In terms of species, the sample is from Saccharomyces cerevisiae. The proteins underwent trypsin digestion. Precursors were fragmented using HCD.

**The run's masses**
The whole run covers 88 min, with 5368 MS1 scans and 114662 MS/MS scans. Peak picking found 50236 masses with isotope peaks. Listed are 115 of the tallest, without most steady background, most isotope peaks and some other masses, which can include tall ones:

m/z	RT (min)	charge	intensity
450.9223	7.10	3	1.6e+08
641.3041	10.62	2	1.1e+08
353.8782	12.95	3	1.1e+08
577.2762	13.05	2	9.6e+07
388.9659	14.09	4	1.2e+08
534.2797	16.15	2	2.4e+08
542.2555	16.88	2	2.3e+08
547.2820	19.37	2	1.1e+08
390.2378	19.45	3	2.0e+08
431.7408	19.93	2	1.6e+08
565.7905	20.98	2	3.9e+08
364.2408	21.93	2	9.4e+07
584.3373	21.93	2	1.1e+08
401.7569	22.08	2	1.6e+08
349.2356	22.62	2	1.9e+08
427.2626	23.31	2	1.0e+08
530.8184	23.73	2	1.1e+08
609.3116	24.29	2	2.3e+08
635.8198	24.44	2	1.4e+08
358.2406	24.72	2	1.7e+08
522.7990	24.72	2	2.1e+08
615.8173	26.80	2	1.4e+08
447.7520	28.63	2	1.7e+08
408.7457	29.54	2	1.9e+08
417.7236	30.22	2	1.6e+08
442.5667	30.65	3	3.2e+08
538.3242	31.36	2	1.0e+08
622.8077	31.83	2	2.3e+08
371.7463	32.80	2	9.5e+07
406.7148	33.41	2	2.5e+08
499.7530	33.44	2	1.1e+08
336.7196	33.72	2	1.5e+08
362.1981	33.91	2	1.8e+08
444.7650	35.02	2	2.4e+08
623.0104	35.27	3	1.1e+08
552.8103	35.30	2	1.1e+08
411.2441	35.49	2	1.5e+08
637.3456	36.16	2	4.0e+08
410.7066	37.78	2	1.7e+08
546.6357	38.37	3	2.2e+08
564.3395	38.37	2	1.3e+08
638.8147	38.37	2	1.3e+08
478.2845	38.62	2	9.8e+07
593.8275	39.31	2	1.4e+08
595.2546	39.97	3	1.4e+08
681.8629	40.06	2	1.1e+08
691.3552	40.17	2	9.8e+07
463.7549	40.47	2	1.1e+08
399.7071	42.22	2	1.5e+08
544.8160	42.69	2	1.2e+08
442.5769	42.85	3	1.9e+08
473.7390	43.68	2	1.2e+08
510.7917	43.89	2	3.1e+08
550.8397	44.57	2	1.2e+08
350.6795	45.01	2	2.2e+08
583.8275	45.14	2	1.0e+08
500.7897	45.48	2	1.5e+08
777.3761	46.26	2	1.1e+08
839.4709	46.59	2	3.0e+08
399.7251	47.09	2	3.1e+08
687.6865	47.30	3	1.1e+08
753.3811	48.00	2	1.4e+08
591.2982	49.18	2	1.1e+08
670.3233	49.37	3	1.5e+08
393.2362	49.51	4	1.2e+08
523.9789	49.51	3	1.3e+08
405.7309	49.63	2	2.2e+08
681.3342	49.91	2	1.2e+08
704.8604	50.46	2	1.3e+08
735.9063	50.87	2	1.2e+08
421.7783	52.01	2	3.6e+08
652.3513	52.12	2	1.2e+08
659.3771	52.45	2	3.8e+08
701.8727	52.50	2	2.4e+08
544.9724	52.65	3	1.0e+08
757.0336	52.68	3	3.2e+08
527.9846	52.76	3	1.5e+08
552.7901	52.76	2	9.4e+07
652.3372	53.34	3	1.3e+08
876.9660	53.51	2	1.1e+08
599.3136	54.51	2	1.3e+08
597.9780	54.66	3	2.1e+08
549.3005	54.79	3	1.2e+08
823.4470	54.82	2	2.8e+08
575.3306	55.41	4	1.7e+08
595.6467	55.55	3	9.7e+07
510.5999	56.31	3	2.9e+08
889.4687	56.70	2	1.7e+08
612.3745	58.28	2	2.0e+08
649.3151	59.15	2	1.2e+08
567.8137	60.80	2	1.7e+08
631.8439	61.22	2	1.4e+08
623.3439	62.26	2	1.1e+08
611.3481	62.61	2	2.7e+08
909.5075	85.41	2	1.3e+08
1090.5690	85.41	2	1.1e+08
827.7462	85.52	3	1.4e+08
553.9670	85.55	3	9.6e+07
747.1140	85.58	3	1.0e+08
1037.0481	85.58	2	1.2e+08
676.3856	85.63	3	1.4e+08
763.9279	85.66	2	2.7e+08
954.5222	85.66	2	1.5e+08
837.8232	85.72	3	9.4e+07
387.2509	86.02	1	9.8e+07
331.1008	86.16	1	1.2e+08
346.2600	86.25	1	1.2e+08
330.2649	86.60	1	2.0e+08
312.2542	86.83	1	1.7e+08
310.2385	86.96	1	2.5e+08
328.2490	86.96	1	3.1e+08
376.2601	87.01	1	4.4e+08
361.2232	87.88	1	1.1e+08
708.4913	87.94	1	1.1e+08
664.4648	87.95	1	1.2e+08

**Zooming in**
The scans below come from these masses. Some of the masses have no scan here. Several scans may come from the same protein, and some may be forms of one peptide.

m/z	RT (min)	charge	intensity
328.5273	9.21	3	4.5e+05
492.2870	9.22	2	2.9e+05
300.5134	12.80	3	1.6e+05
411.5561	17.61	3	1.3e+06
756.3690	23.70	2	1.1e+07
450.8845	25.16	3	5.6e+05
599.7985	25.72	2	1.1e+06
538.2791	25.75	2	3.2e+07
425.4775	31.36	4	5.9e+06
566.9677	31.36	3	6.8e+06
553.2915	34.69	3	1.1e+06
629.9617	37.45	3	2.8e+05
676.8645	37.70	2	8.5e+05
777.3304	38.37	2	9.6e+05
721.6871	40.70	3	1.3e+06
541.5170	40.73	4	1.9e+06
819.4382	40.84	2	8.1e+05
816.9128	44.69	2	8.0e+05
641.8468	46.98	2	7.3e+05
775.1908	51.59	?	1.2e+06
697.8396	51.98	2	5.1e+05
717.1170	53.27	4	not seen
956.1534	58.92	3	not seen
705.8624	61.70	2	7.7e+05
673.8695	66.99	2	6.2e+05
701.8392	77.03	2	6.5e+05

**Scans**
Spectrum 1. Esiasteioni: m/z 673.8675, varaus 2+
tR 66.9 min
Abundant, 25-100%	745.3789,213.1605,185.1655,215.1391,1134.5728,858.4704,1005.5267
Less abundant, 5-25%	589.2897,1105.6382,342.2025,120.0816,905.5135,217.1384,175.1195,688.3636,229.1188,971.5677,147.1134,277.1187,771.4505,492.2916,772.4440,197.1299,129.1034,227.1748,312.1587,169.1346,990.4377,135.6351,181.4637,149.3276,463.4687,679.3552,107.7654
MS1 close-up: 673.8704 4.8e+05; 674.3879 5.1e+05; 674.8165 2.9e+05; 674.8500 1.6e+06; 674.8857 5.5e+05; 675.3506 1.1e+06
Likeliest peptide: LVEFIGVWNNR
How sure: 99%
Source protein: Cruciform cutting endonuclease 1, mitochondrial (CCE1, Q03702)
What each peak is: 745.3789 = y6, 213.1605 = b2, 185.1655 = a2, 1134.5728 = y9, 858.4704 = y7, 1005.5267 = y8, 589.2897 = y4, 342.2025 = b3, 120.0816 = imm F, 175.1195 = y1, 688.3636 = y5, 229.1188 = internal VE, 277.1187 = internal EF

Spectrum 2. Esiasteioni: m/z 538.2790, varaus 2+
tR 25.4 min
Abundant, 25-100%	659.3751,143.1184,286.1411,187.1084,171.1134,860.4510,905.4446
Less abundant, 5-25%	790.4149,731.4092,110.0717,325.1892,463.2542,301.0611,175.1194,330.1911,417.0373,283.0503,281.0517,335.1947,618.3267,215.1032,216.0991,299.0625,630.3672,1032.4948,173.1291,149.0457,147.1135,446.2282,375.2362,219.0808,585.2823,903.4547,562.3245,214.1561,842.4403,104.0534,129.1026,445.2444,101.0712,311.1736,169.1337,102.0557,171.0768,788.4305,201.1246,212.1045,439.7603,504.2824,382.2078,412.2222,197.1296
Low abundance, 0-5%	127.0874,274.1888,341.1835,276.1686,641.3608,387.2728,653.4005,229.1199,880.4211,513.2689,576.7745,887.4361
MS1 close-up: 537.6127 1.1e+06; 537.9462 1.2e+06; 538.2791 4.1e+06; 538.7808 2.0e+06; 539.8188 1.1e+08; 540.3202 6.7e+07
Likeliest peptide: GLDMPVQSTK
How sure: 99%
Source protein: Large ribosomal subunit protein mL58 (MRPL20, P22354)
What each peak is: 659.3751 = y6, 143.1184 = a2, 286.1411 = b3, 171.1134 = b2, 905.4446 = y8, 790.4149 = y7, 325.1892 = internal PVQ, 463.2542 = y4, 330.1911 = y6^2, 335.1947 = y3, 216.0991 = internal QS, 147.1135 = y1, 446.2282 = y4-NH3, 562.3245 = y5, 104.0534 = imm M, 129.1026 = y1-H2O, 445.2444 = y4-H2O, 101.0712 = imm Q, 169.1337 = internal PV-CO, 201.1246 = internal LD-CO, 412.2222 = internal PVQS, 197.1296 = internal PV, 641.3608 = y6-H2O, 229.1199 = internal LD, 513.2689 = internal PVQST, 887.4361 = y8-H2O

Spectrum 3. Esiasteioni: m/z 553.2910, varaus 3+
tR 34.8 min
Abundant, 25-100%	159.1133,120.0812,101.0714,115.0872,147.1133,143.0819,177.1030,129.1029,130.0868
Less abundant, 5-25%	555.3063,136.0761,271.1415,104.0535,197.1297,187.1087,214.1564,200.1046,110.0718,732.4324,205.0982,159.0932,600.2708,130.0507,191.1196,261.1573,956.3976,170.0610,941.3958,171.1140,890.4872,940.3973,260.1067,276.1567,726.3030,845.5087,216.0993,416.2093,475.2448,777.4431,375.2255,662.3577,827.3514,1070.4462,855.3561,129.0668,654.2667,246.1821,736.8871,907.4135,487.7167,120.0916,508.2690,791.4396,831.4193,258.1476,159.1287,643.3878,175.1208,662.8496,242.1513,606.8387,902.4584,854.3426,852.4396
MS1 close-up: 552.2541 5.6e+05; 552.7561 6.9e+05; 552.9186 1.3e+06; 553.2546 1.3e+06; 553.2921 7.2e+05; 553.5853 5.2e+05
Likeliest peptide: SVMQTEHISLTNAVK
How sure: 99%
Source protein: Mitochondrial ornithine transporter 1 (ORT1, Q12375)
What each peak is: 159.1133 = y3^2, 101.0714 = imm Q, 147.1133 = y1, 129.1029 = y1-H2O, 130.0868 = y1-NH3, 104.0535 = imm M, 187.1087 = b2, 110.0718 = imm H, 732.4324 = y7, 845.5087 = y8, 662.3577 = y12-NH3^2, 246.1821 = y2, 258.1476 = y5-NH3^2, 606.8387 = y11^2

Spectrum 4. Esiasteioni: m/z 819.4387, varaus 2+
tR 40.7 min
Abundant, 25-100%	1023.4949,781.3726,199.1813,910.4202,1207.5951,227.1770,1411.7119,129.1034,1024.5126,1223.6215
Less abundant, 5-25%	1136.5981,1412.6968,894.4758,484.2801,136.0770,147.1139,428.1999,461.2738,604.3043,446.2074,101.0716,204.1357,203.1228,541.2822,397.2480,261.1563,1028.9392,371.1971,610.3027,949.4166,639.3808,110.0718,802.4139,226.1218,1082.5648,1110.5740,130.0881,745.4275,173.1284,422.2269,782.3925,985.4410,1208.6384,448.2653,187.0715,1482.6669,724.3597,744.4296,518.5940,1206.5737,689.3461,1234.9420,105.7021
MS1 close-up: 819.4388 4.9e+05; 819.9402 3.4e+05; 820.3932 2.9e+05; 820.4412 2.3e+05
Likeliest peptide: ILSTSILEGNSTSSTK
How sure: 99%
Source protein: Cruciform cutting endonuclease 1, mitochondrial (CCE1, Q03702)
What each peak is: 1023.4949 = y10, 781.3726 = y8, 199.1813 = a2, 910.4202 = y9, 227.1770 = b2, 1411.7119 = y14, 129.1034 = y1-H2O, 1223.6215 = y12, 1136.5981 = y11, 484.2801 = b5-H2O, 147.1139 = y1, 397.2480 = b4-H2O, 610.3027 = y6, 130.0881 = y1-NH3, 422.2269 = y4, 187.0715 = internal EG, 724.3597 = y7

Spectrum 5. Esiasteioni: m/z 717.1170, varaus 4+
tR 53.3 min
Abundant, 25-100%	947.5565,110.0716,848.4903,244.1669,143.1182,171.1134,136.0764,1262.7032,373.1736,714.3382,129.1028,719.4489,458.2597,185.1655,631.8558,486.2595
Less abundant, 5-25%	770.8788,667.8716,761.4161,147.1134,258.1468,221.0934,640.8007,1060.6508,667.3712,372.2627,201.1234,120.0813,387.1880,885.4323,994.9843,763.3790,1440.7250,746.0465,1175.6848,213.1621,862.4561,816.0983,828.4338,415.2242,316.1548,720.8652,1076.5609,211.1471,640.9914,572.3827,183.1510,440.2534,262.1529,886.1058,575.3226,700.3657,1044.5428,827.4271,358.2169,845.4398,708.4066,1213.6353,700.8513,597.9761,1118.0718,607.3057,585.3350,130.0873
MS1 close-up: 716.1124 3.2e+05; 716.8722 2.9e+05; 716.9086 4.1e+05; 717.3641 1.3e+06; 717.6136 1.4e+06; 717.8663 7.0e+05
Likeliest peptide: YGISPLFVSM[+15.9949]VSKPSEQHVQIMESR
How sure: 60%
Other contenders: something unlisted - 40%
Source protein: Large ribosomal subunit protein mL58 (MRPL20, P22354), if the peptide is right
What each peak is: 110.0716 = imm H, 136.0764 = imm Y, 221.0934 = b2, 120.0813 = imm F, 994.9843 = y17^2, 763.3790 = y6, 862.4561 = y7, 262.1529 = y2

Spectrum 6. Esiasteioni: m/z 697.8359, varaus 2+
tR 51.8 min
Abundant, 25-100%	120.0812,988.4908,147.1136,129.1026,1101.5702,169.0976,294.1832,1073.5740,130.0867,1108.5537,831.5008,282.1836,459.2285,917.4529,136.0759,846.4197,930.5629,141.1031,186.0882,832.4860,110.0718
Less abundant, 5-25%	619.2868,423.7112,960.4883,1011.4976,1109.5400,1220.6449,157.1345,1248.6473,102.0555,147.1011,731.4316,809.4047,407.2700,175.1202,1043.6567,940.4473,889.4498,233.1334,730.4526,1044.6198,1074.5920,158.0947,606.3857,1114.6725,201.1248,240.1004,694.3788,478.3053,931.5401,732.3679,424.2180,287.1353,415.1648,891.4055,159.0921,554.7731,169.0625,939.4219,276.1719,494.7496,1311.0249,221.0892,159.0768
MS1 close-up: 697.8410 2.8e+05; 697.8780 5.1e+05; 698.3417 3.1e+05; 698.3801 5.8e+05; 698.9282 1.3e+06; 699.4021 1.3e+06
Likeliest peptide: NATPAMDTFLDAK
How sure: 99%
Source protein: Dihydrofolate reductase (DFR1, P07807)
What each peak is: 120.0812 = imm F, 147.1136 = y1, 129.1026 = y1-H2O, 130.0867 = y1-NH3, 186.0882 = b2, 809.4047 = y7, 940.4473 = y8, 158.0947 = a2, 201.1248 = y2-NH3, 694.3788 = y6, 287.1353 = b3, 415.1648 = internal PAMD, 554.7731 = y10^2, 169.0625 = b2-NH3

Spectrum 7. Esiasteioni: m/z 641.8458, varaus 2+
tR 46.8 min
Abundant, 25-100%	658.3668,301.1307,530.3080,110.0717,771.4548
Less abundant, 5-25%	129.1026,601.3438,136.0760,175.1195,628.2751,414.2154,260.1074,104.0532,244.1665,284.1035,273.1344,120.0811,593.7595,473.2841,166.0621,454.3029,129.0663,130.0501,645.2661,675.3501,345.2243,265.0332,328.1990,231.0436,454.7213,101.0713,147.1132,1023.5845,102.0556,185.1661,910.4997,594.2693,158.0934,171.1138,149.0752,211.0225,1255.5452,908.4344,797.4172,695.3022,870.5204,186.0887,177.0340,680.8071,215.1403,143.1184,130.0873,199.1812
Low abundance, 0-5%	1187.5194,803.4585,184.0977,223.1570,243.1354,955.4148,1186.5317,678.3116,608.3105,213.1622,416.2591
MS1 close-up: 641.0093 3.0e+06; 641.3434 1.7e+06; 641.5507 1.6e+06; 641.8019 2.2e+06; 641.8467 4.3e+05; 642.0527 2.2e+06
Likeliest peptide: MQLLNNDPLPK
How sure: 90%
Source protein: Cruciform cutting endonuclease 1, mitochondrial (CCE1, Q03702)
What each peak is: 129.1026 = y1-H2O, 260.1074 = b2, 104.0532 = imm M, 244.1665 = y2, 454.3029 = y4, 101.0713 = imm Q, 147.1132 = y1, 1023.5845 = y9, 910.4997 = y8, 908.4344 = b8-H2O, 797.4172 = y7, 130.0873 = y1-NH3

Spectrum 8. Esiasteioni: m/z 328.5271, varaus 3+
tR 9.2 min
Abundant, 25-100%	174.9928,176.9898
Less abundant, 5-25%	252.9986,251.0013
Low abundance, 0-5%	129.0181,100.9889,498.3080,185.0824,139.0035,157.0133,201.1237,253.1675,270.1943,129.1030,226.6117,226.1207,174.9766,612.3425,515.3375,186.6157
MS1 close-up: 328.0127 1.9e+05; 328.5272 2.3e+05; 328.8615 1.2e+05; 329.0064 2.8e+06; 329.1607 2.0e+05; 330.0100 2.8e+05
Likeliest peptide: LRLDNPQK
How sure: 90%
Source protein: Large ribosomal subunit protein mL58 (MRPL20, P22354)
What each peak is: 498.3080 = b4, 253.1675 = b2-NH3, 270.1943 = b2, 129.1030 = y1-H2O, 612.3425 = b5, 186.6157 = y3^2

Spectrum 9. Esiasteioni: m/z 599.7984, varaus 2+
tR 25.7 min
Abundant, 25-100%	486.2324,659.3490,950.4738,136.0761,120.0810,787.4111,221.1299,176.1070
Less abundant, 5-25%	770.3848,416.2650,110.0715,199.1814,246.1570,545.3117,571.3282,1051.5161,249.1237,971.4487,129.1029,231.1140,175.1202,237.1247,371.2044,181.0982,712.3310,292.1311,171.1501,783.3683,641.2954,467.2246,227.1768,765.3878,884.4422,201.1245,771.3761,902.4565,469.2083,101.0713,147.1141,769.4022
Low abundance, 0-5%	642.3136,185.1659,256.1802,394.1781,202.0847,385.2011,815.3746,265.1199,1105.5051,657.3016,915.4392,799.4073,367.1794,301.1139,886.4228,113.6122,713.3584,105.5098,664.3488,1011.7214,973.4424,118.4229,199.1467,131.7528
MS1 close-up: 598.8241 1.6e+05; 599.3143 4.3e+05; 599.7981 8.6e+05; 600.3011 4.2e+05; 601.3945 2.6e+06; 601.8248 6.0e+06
Likeliest peptide: FTYQNEGIAR
How sure: 99%
Source protein: Mitochondrial ornithine transporter 1 (ORT1, Q12375)
What each peak is: 659.3490 = y6, 950.4738 = y8, 136.0761 = imm Y, 120.0810 = imm F, 787.4111 = y7, 221.1299 = a2, 770.3848 = y7-NH3, 416.2650 = y4, 246.1570 = y2, 545.3117 = y5, 1051.5161 = y9, 249.1237 = b2, 231.1140 = b2-H2O, 175.1202 = y1, 237.1247 = internal TY-CO, 292.1311 = internal YQ, 467.2246 = y8-NH3^2, 101.0713 = imm Q, 769.4022 = y7-H2O, 394.1781 = b3-H2O, 385.2011 = y7-H2O^2, 265.1199 = internal TY, 301.1139 = internal NEG

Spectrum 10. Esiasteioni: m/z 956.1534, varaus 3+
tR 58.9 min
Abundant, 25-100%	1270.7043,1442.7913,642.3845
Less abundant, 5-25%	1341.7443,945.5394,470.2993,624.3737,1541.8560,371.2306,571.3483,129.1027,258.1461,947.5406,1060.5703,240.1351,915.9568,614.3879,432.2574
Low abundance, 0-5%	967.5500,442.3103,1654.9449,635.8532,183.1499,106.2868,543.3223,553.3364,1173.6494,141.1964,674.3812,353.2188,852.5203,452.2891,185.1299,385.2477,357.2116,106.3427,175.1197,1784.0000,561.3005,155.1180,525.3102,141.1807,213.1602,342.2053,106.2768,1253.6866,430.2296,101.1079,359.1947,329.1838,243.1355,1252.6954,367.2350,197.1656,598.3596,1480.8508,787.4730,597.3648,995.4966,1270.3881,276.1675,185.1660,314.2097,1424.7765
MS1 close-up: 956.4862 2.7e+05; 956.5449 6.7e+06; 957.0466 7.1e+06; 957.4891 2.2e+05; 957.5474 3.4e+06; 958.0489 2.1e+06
Likeliest peptide: YGISPLFVSMVSKPSEQHVQIM[+15.9949]ESR with an M+1 precursor
How sure: 15%
Other contenders: YGISPLFVSM[+15.9949]VSKPSEQHVQIMESR with an M+1 precursor - 10%; something unlisted - 75%
Positional isomers that this scan does not fully resolve.
Source protein: Large ribosomal subunit protein mL58 (MRPL20, P22354), if the peptide is right
What each peak is (top candidate): 175.1197 = y1, 101.1079 = imm K

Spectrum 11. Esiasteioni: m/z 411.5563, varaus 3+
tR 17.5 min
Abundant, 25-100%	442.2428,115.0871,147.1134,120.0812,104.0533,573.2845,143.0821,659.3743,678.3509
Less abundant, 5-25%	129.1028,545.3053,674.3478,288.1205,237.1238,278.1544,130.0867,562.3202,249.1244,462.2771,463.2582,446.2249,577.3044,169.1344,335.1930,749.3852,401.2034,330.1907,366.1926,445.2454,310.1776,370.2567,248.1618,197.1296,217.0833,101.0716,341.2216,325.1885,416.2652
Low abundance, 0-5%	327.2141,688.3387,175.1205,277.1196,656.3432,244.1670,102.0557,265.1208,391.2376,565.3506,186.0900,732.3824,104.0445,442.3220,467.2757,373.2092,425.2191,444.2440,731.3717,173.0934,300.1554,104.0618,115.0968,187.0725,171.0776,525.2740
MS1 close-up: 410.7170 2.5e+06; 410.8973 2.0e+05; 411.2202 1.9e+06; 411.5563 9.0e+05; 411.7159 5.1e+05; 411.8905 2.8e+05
Likeliest peptide: RGLDMPVQSTK with an M+1 precursor
How sure: 99%
Source protein: Large ribosomal subunit protein mL58 (MRPL20, P22354)
What each peak is: 442.2428 = b4, 147.1134 = y1, 104.0533 = imm M, 573.2845 = b5, 659.3743 = y6, 129.1028 = y1-H2O, 130.0867 = y1-NH3, 562.3202 = y5, 463.2582 = y4, 446.2249 = y4-NH3, 169.1344 = internal PV-CO, 335.1930 = y3, 330.1907 = y6^2, 445.2454 = y4-H2O, 248.1618 = y2, 197.1296 = internal PV, 101.0716 = imm Q, 325.1885 = internal PVQ, 327.2141 = b3, 425.2191 = b4-NH3

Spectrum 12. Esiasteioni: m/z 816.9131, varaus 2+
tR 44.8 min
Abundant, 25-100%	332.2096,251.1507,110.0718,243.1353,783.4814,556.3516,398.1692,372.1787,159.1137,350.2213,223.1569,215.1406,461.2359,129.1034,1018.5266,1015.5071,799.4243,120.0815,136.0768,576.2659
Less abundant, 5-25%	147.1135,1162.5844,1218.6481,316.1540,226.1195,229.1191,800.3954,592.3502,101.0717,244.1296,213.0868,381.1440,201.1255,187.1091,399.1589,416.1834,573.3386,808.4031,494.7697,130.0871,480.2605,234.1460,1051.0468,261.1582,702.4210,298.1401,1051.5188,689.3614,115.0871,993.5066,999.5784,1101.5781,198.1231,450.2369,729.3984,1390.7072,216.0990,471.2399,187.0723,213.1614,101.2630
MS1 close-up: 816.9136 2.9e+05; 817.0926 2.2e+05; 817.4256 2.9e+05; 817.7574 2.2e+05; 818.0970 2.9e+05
Likeliest peptide: LEEVFSEQDPAQLK
How sure: 99%
Source protein: Dihydrofolate reductase (DFR1, P07807)
What each peak is: 243.1353 = b2, 556.3516 = y5, 372.1787 = b3, 215.1406 = a2, 129.1034 = y1-H2O, 1015.5071 = y9, 799.4243 = y7, 120.0815 = imm F, 147.1135 = y1, 1162.5844 = y10, 101.0717 = imm Q, 808.4031 = parent-NH3^2, 130.0871 = y1-NH3, 1390.7072 = y12, 471.2399 = b4

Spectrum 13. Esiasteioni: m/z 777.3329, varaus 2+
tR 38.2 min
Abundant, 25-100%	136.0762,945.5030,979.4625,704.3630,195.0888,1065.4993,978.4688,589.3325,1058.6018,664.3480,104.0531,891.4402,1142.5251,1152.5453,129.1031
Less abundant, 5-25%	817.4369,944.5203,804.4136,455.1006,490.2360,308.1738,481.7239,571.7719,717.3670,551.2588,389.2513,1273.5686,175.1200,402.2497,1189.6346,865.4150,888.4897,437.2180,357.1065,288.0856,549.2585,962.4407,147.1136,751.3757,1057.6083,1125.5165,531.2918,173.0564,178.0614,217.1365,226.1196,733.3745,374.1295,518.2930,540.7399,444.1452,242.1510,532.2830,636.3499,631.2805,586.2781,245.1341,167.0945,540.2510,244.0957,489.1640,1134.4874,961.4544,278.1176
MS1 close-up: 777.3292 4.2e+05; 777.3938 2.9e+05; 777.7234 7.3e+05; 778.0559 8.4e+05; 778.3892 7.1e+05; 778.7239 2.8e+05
Likeliest peptide: N[+0.9840]GDNSSSSSWENIR
How sure: 98%
Source protein: PUP1 protein homolog (YIL077C, P40508)
What each peak is: 1065.4993 = y9, 978.4688 = y8, 891.4402 = y7, 1152.5453 = y10, 804.4136 = y6, 717.3670 = y5, 175.1200 = y1, 402.2497 = y3, 437.2180 = y7-H2O^2, 288.0856 = b3, 531.2918 = y4, 173.0564 = b2, 489.1640 = b5, 961.4544 = y8-NH3

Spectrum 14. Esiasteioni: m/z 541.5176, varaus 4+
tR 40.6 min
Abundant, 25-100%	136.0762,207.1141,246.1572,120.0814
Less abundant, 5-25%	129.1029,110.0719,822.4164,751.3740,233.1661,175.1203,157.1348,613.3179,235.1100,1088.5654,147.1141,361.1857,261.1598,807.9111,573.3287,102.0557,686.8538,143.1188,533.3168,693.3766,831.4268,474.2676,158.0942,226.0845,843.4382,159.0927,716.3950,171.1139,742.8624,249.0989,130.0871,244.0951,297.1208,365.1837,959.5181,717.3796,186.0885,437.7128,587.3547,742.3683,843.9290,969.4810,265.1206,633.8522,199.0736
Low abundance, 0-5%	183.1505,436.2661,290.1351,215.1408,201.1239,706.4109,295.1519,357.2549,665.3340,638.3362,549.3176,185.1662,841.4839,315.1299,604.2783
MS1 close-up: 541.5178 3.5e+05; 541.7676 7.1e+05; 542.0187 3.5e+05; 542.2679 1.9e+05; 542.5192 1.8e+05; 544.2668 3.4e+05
Likeliest peptide: AYENAIEFHEKDELLDAR
How sure: 99%
Source protein: PUP1 protein homolog (YIL077C, P40508)
What each peak is: 136.0762 = imm Y, 207.1141 = a2, 246.1572 = y2, 120.0814 = imm F, 110.0719 = imm H, 751.3740 = y12^2, 175.1203 = y1, 613.3179 = y10^2, 235.1100 = b2, 1088.5654 = y9, 361.1857 = y3, 807.9111 = y13^2, 102.0557 = imm E, 686.8538 = y11^2, 831.4268 = y7, 474.2676 = y4, 158.0942 = y1-NH3, 226.0845 = internal EN-H2O, 843.4382 = y14^2, 716.3950 = y6, 742.8624 = y12-NH3^2, 244.0951 = internal EN, 297.1208 = internal ENA-H2O, 959.5181 = y8, 186.0885 = internal NA, 587.3547 = y5, 742.3683 = y12-H2O^2, 315.1299 = internal ENA

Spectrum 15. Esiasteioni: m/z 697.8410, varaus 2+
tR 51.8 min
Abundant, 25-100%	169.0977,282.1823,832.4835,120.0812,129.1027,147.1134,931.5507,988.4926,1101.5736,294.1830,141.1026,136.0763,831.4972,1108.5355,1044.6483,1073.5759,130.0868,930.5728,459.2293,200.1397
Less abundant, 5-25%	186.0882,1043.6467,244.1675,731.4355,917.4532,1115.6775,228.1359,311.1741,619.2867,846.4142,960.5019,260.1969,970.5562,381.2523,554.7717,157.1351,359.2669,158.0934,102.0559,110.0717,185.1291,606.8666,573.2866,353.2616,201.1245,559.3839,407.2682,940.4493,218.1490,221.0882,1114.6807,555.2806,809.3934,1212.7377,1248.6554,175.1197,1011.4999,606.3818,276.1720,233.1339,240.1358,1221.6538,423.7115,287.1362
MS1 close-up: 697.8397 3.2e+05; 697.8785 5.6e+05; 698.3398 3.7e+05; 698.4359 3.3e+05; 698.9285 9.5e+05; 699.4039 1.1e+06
The same precursor as scan 6 and at about the same time. Shared peaks include that scan's b2, b3, y1, y8 and y10^2.
Likeliest peptide: NATPAMDTFLDAK
How sure: 99%
Source protein: Dihydrofolate reductase (DFR1, P07807)
What each peak is: 120.0812 = imm F, 129.1027 = y1-H2O, 147.1134 = y1, 1108.5355 = y10, 130.0868 = y1-NH3, 200.1397 = y2-H2O, 186.0882 = b2, 554.7717 = y10^2, 158.0934 = a2, 201.1245 = y2-NH3, 940.4493 = y8, 218.1490 = y2, 1011.4999 = y9, 287.1362 = b3

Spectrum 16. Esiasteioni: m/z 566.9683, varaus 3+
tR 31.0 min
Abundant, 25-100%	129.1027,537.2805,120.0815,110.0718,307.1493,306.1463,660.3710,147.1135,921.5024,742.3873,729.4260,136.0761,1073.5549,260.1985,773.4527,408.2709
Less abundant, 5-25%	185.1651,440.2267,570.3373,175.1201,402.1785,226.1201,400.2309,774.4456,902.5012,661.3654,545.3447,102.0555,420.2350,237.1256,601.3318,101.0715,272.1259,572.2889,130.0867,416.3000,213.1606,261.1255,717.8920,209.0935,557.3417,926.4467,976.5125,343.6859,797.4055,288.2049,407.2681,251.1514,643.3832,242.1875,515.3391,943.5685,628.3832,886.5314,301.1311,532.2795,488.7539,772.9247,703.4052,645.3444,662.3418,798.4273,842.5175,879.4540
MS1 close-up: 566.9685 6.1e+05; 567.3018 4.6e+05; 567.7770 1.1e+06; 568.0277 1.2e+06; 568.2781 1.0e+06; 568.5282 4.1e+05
Likeliest peptide: TYHLGPQEIDEIRK
How sure: 98%
Source protein: Large ribosomal subunit protein mL58 (MRPL20, P22354)
What each peak is: 129.1027 = y1-H2O, 110.0718 = imm H, 660.3710 = y5, 147.1135 = y1, 136.0761 = imm Y, 773.4527 = y6, 402.1785 = b3, 902.5012 = y7, 545.3447 = y4, 102.0555 = imm E, 237.1256 = a2, 101.0715 = imm Q, 572.2889 = b5, 130.0867 = y1-NH3, 416.3000 = y3, 717.8920 = y12^2, 926.4467 = b8, 797.4055 = b7

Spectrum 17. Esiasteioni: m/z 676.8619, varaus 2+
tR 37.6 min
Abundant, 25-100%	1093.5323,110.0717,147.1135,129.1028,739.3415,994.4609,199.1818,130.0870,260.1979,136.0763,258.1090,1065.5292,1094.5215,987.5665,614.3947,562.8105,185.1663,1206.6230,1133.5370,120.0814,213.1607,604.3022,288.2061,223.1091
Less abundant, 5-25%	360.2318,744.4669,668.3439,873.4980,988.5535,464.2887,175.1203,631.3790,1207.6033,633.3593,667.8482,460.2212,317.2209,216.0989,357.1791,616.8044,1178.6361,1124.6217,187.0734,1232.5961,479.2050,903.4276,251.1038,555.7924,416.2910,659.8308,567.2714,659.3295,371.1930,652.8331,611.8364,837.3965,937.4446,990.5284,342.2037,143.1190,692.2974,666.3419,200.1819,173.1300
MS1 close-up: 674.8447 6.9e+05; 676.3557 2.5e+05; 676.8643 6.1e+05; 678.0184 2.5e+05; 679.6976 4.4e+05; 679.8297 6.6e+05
Likeliest peptide: [-17.0265]-QLNERDPTGVLK
How sure: 90%
Source protein: PUP1 protein homolog (YIL077C, P40508)
What each peak is: 1093.5323 = b10, 147.1135 = y1, 129.1028 = y1-H2O, 739.3415 = b6, 994.4609 = b9, 130.0870 = y1-NH3, 260.1979 = y2, 614.3947 = y6, 1206.6230 = b11, 668.3439 = parent-NH3^2, 460.2212 = b8-H2O^2, 357.1791 = internal LNE, 416.2910 = y4, 937.4446 = b8

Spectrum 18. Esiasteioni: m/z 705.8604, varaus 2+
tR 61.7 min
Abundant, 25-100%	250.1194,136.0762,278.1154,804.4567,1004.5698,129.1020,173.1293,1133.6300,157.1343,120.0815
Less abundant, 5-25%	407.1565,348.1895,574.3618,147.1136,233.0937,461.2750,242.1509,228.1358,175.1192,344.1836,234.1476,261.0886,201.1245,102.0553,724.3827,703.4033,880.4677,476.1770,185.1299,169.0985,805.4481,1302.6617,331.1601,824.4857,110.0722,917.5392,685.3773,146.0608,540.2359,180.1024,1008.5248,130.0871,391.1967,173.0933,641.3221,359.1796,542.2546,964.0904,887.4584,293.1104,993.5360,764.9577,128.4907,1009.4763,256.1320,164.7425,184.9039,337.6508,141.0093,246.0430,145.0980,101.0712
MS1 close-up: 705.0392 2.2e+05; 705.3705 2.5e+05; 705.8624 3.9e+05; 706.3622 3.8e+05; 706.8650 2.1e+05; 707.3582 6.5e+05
Likeliest peptide: NYESITELLNSK
How sure: 99%
Source protein: Cruciform cutting endonuclease 1, mitochondrial (CCE1, Q03702)
What each peak is: 250.1194 = a2, 136.0762 = imm Y, 278.1154 = b2, 804.4567 = y7, 1004.5698 = y9, 129.1020 = y1-H2O, 173.1293 = internal SI-CO, 407.1565 = b3, 348.1895 = y3, 574.3618 = y5, 147.1136 = y1, 461.2750 = y4, 228.1358 = internal LN, 344.1836 = internal ITE, 234.1476 = y2, 261.0886 = b2-NH3, 201.1245 = internal SI, 102.0553 = imm E, 703.4033 = y6, 476.1770 = b4-H2O, 331.1601 = y3-NH3, 917.5392 = y8, 130.0871 = y1-NH3

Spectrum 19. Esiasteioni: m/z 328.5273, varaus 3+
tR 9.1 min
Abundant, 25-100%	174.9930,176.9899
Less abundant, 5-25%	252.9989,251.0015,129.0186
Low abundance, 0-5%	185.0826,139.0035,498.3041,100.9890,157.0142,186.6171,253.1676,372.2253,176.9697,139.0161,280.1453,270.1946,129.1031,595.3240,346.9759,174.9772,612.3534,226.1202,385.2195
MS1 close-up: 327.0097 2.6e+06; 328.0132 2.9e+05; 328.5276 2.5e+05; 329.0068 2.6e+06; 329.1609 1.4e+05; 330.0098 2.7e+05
The same precursor as scan 8 and at about the same time. The peaks in common include scan 8's b2, b4, b5 and y3^2.
Likeliest peptide: LRLDNPQK
How sure: 90%
Source protein: Large ribosomal subunit protein mL58 (MRPL20, P22354)
What each peak is: 498.3041 = b4, 186.6171 = y3^2, 253.1676 = b2-NH3, 372.2253 = y3, 270.1946 = b2, 129.1031 = y1-H2O, 595.3240 = b5-NH3, 612.3534 = b5

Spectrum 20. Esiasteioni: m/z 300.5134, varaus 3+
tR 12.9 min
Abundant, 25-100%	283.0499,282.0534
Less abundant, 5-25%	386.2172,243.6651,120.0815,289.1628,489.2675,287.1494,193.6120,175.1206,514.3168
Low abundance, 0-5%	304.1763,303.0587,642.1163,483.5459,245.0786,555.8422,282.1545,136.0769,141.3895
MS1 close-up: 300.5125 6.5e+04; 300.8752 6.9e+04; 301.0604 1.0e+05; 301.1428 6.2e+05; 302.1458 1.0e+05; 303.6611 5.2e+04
Likeliest peptide: FRPLPNR
How sure: 99%
Source protein: Dihydrofolate reductase (DFR1, P07807)
What each peak is: 386.2172 = y3, 120.0815 = imm F, 289.1628 = y2, 287.1494 = b2-NH3, 193.6120 = y3^2, 175.1206 = y1, 514.3168 = b4, 304.1763 = b2

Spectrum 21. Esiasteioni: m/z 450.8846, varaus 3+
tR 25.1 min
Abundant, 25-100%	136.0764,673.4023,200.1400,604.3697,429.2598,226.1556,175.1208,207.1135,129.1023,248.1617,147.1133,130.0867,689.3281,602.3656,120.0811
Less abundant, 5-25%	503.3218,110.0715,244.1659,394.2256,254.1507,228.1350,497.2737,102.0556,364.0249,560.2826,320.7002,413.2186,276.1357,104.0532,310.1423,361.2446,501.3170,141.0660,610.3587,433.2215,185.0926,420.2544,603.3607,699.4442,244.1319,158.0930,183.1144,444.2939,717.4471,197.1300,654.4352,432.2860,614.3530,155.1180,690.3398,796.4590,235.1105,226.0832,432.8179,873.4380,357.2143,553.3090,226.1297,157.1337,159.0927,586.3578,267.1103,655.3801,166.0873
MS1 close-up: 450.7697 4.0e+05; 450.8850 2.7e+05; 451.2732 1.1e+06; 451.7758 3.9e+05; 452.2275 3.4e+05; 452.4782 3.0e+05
Relative to scan 14, the neutral mass is about 812.41 Da lighter. The peaks in common include scan 14's b2. Shifted by that mass, divided by the ion's charge: scan 14's y8 to 147.1133 (y1 here), y10^2 to 207.1135 (y3^2 here).
Likeliest peptide: AYENAIEFHEK
How sure: 99%
Source protein: PUP1 protein homolog (YIL077C, P40508)
What each peak is: 136.0764 = imm Y, 207.1135 = y3^2, 129.1023 = y1-H2O, 147.1133 = y1, 130.0867 = y1-NH3, 689.3281 = y5, 120.0811 = imm F, 110.0715 = imm H, 102.0556 = imm E, 560.2826 = y4, 413.2186 = y3, 235.1105 = b2, 873.4380 = y7
Looks chimeric with: NIATGGLVR/2 at m/z 450.77, with 175.1208 = y1, 228.1350 = b2, 444.2939 = y4, 501.3170 = y5, 602.3656 = y6, 673.4023 = y7

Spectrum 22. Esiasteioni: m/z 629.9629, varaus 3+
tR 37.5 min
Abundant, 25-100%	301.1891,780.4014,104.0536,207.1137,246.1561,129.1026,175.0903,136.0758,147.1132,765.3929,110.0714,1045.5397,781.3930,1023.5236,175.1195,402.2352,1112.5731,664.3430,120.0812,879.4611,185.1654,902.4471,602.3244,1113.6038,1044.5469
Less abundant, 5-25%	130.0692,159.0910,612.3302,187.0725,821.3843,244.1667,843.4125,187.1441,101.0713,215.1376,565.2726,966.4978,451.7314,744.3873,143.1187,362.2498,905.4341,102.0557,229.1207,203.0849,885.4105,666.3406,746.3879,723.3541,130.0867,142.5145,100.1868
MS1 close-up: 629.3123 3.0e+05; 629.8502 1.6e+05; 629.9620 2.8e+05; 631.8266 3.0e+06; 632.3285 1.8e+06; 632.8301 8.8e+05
Likeliest peptide: MADQENSPLHTVGFDAR
How sure: 99%
Source protein: Cytochrome c oxidase subunit 12, mitochondrial (COX12, Q01519)
What each peak is: 104.0536 = imm M, 246.1561 = y2, 175.0903 = a2, 765.3929 = y7, 110.0714 = imm H, 175.1195 = y1, 1112.5731 = y10, 664.3430 = y6, 120.0812 = imm F, 902.4471 = y8, 101.0713 = imm Q, 565.2726 = y5, 451.7314 = y8^2, 102.0557 = imm E, 203.0849 = b2, 885.4105 = y8-NH3

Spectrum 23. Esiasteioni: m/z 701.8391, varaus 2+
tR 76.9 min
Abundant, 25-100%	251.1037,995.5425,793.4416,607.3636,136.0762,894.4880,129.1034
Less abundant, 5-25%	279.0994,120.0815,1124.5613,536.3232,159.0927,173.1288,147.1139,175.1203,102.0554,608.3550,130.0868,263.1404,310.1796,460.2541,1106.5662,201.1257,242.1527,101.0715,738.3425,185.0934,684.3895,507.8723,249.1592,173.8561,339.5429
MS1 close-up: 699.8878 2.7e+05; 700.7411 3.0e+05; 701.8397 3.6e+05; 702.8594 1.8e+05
Likeliest peptide: DYETTWAFLTR
How sure: 99%
Source protein: Putative pterin-4-alpha-carbinolamine dehydratase (YHL018W, P38744)
What each peak is: 251.1037 = a2, 995.5425 = y8, 793.4416 = y6, 607.3636 = y5, 136.0762 = imm Y, 894.4880 = y7, 279.0994 = b2, 120.0815 = imm F, 536.3232 = y4, 159.0927 = imm W, 175.1203 = y1, 102.0554 = imm E, 1106.5662 = y9-H2O

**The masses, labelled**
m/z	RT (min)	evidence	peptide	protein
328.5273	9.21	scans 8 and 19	LRLDNPQK	MRPL20
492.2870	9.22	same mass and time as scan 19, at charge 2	LRLDNPQK	MRPL20
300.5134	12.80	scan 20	FRPLPNR	DFR1
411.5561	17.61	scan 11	RGLDMPVQSTK with an M+1 precursor	MRPL20
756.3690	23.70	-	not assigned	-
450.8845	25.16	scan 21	AYENAIEFHEK	YIL077C
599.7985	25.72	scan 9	FTYQNEGIAR	ORT1
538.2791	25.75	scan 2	GLDMPVQSTK	MRPL20
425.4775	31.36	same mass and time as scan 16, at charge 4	TYHLGPQEIDEIRK	MRPL20
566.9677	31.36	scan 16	TYHLGPQEIDEIRK	MRPL20
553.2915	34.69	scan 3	SVMQTEHISLTNAVK	ORT1
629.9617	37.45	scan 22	MADQENSPLHTVGFDAR	COX12
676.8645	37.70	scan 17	[-17.0265]-QLNERDPTGVLK	YIL077C
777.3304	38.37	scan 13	N[+0.9840]GDNSSSSSWENIR	YIL077C
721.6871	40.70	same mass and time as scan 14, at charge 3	AYENAIEFHEKDELLDAR	YIL077C
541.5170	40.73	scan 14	AYENAIEFHEKDELLDAR	YIL077C
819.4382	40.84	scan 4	ILSTSILEGNSTSSTK	CCE1
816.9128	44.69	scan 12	LEEVFSEQDPAQLK	DFR1
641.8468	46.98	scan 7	MQLLNNDPLPK	CCE1
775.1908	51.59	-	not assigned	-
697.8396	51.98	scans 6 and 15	NATPAMDTFLDAK	DFR1
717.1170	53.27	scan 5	YGISPLFVSM[+15.9949]VSKPSEQHVQIMESR (uncertain)	MRPL20, if the peptide is right
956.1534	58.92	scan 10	YGISPLFVSMVSKPSEQHVQIM[+15.9949]ESR with an M+1 precursor (only a guess)	MRPL20, if the peptide is right
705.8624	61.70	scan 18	NYESITELLNSK	CCE1
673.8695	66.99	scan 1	LVEFIGVWNNR	CCE1
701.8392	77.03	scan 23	DYETTWAFLTR	YHL018W

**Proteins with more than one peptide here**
- Scans 1, 4, 7 and 18: 4 peptides of Cruciform cutting endonuclease 1, mitochondrial (CCE1, Q03702). These scans cover residues 84-94, 238-264 and 311-322 of its 353 residues.
- Scans 2, 8, 11, 16 and 19: 4 peptides of Large ribosomal subunit protein mL58 (MRPL20, P22354). These scans cover residues 83-93 and 111-132 of its 195 residues. Scans 5 and 10 may belong here too.
- Scans 3 and 9: 2 peptides of Mitochondrial ornithine transporter 1 (ORT1, Q12375). These scans cover residues 58-67 and 239-253 of its 292 residues.
- Scans 6, 12, 15 and 20: 3 peptides of Dihydrofolate reductase (DFR1, P07807). These scans cover residues 68-74, 149-161 and 163-176 of its 211 residues.
- Scans 13, 14, 17 and 21: 4 peptides of PUP1 protein homolog (YIL077C, P40508). These scans cover residues 32-49, 122-133 and 252-265 of its 320 residues.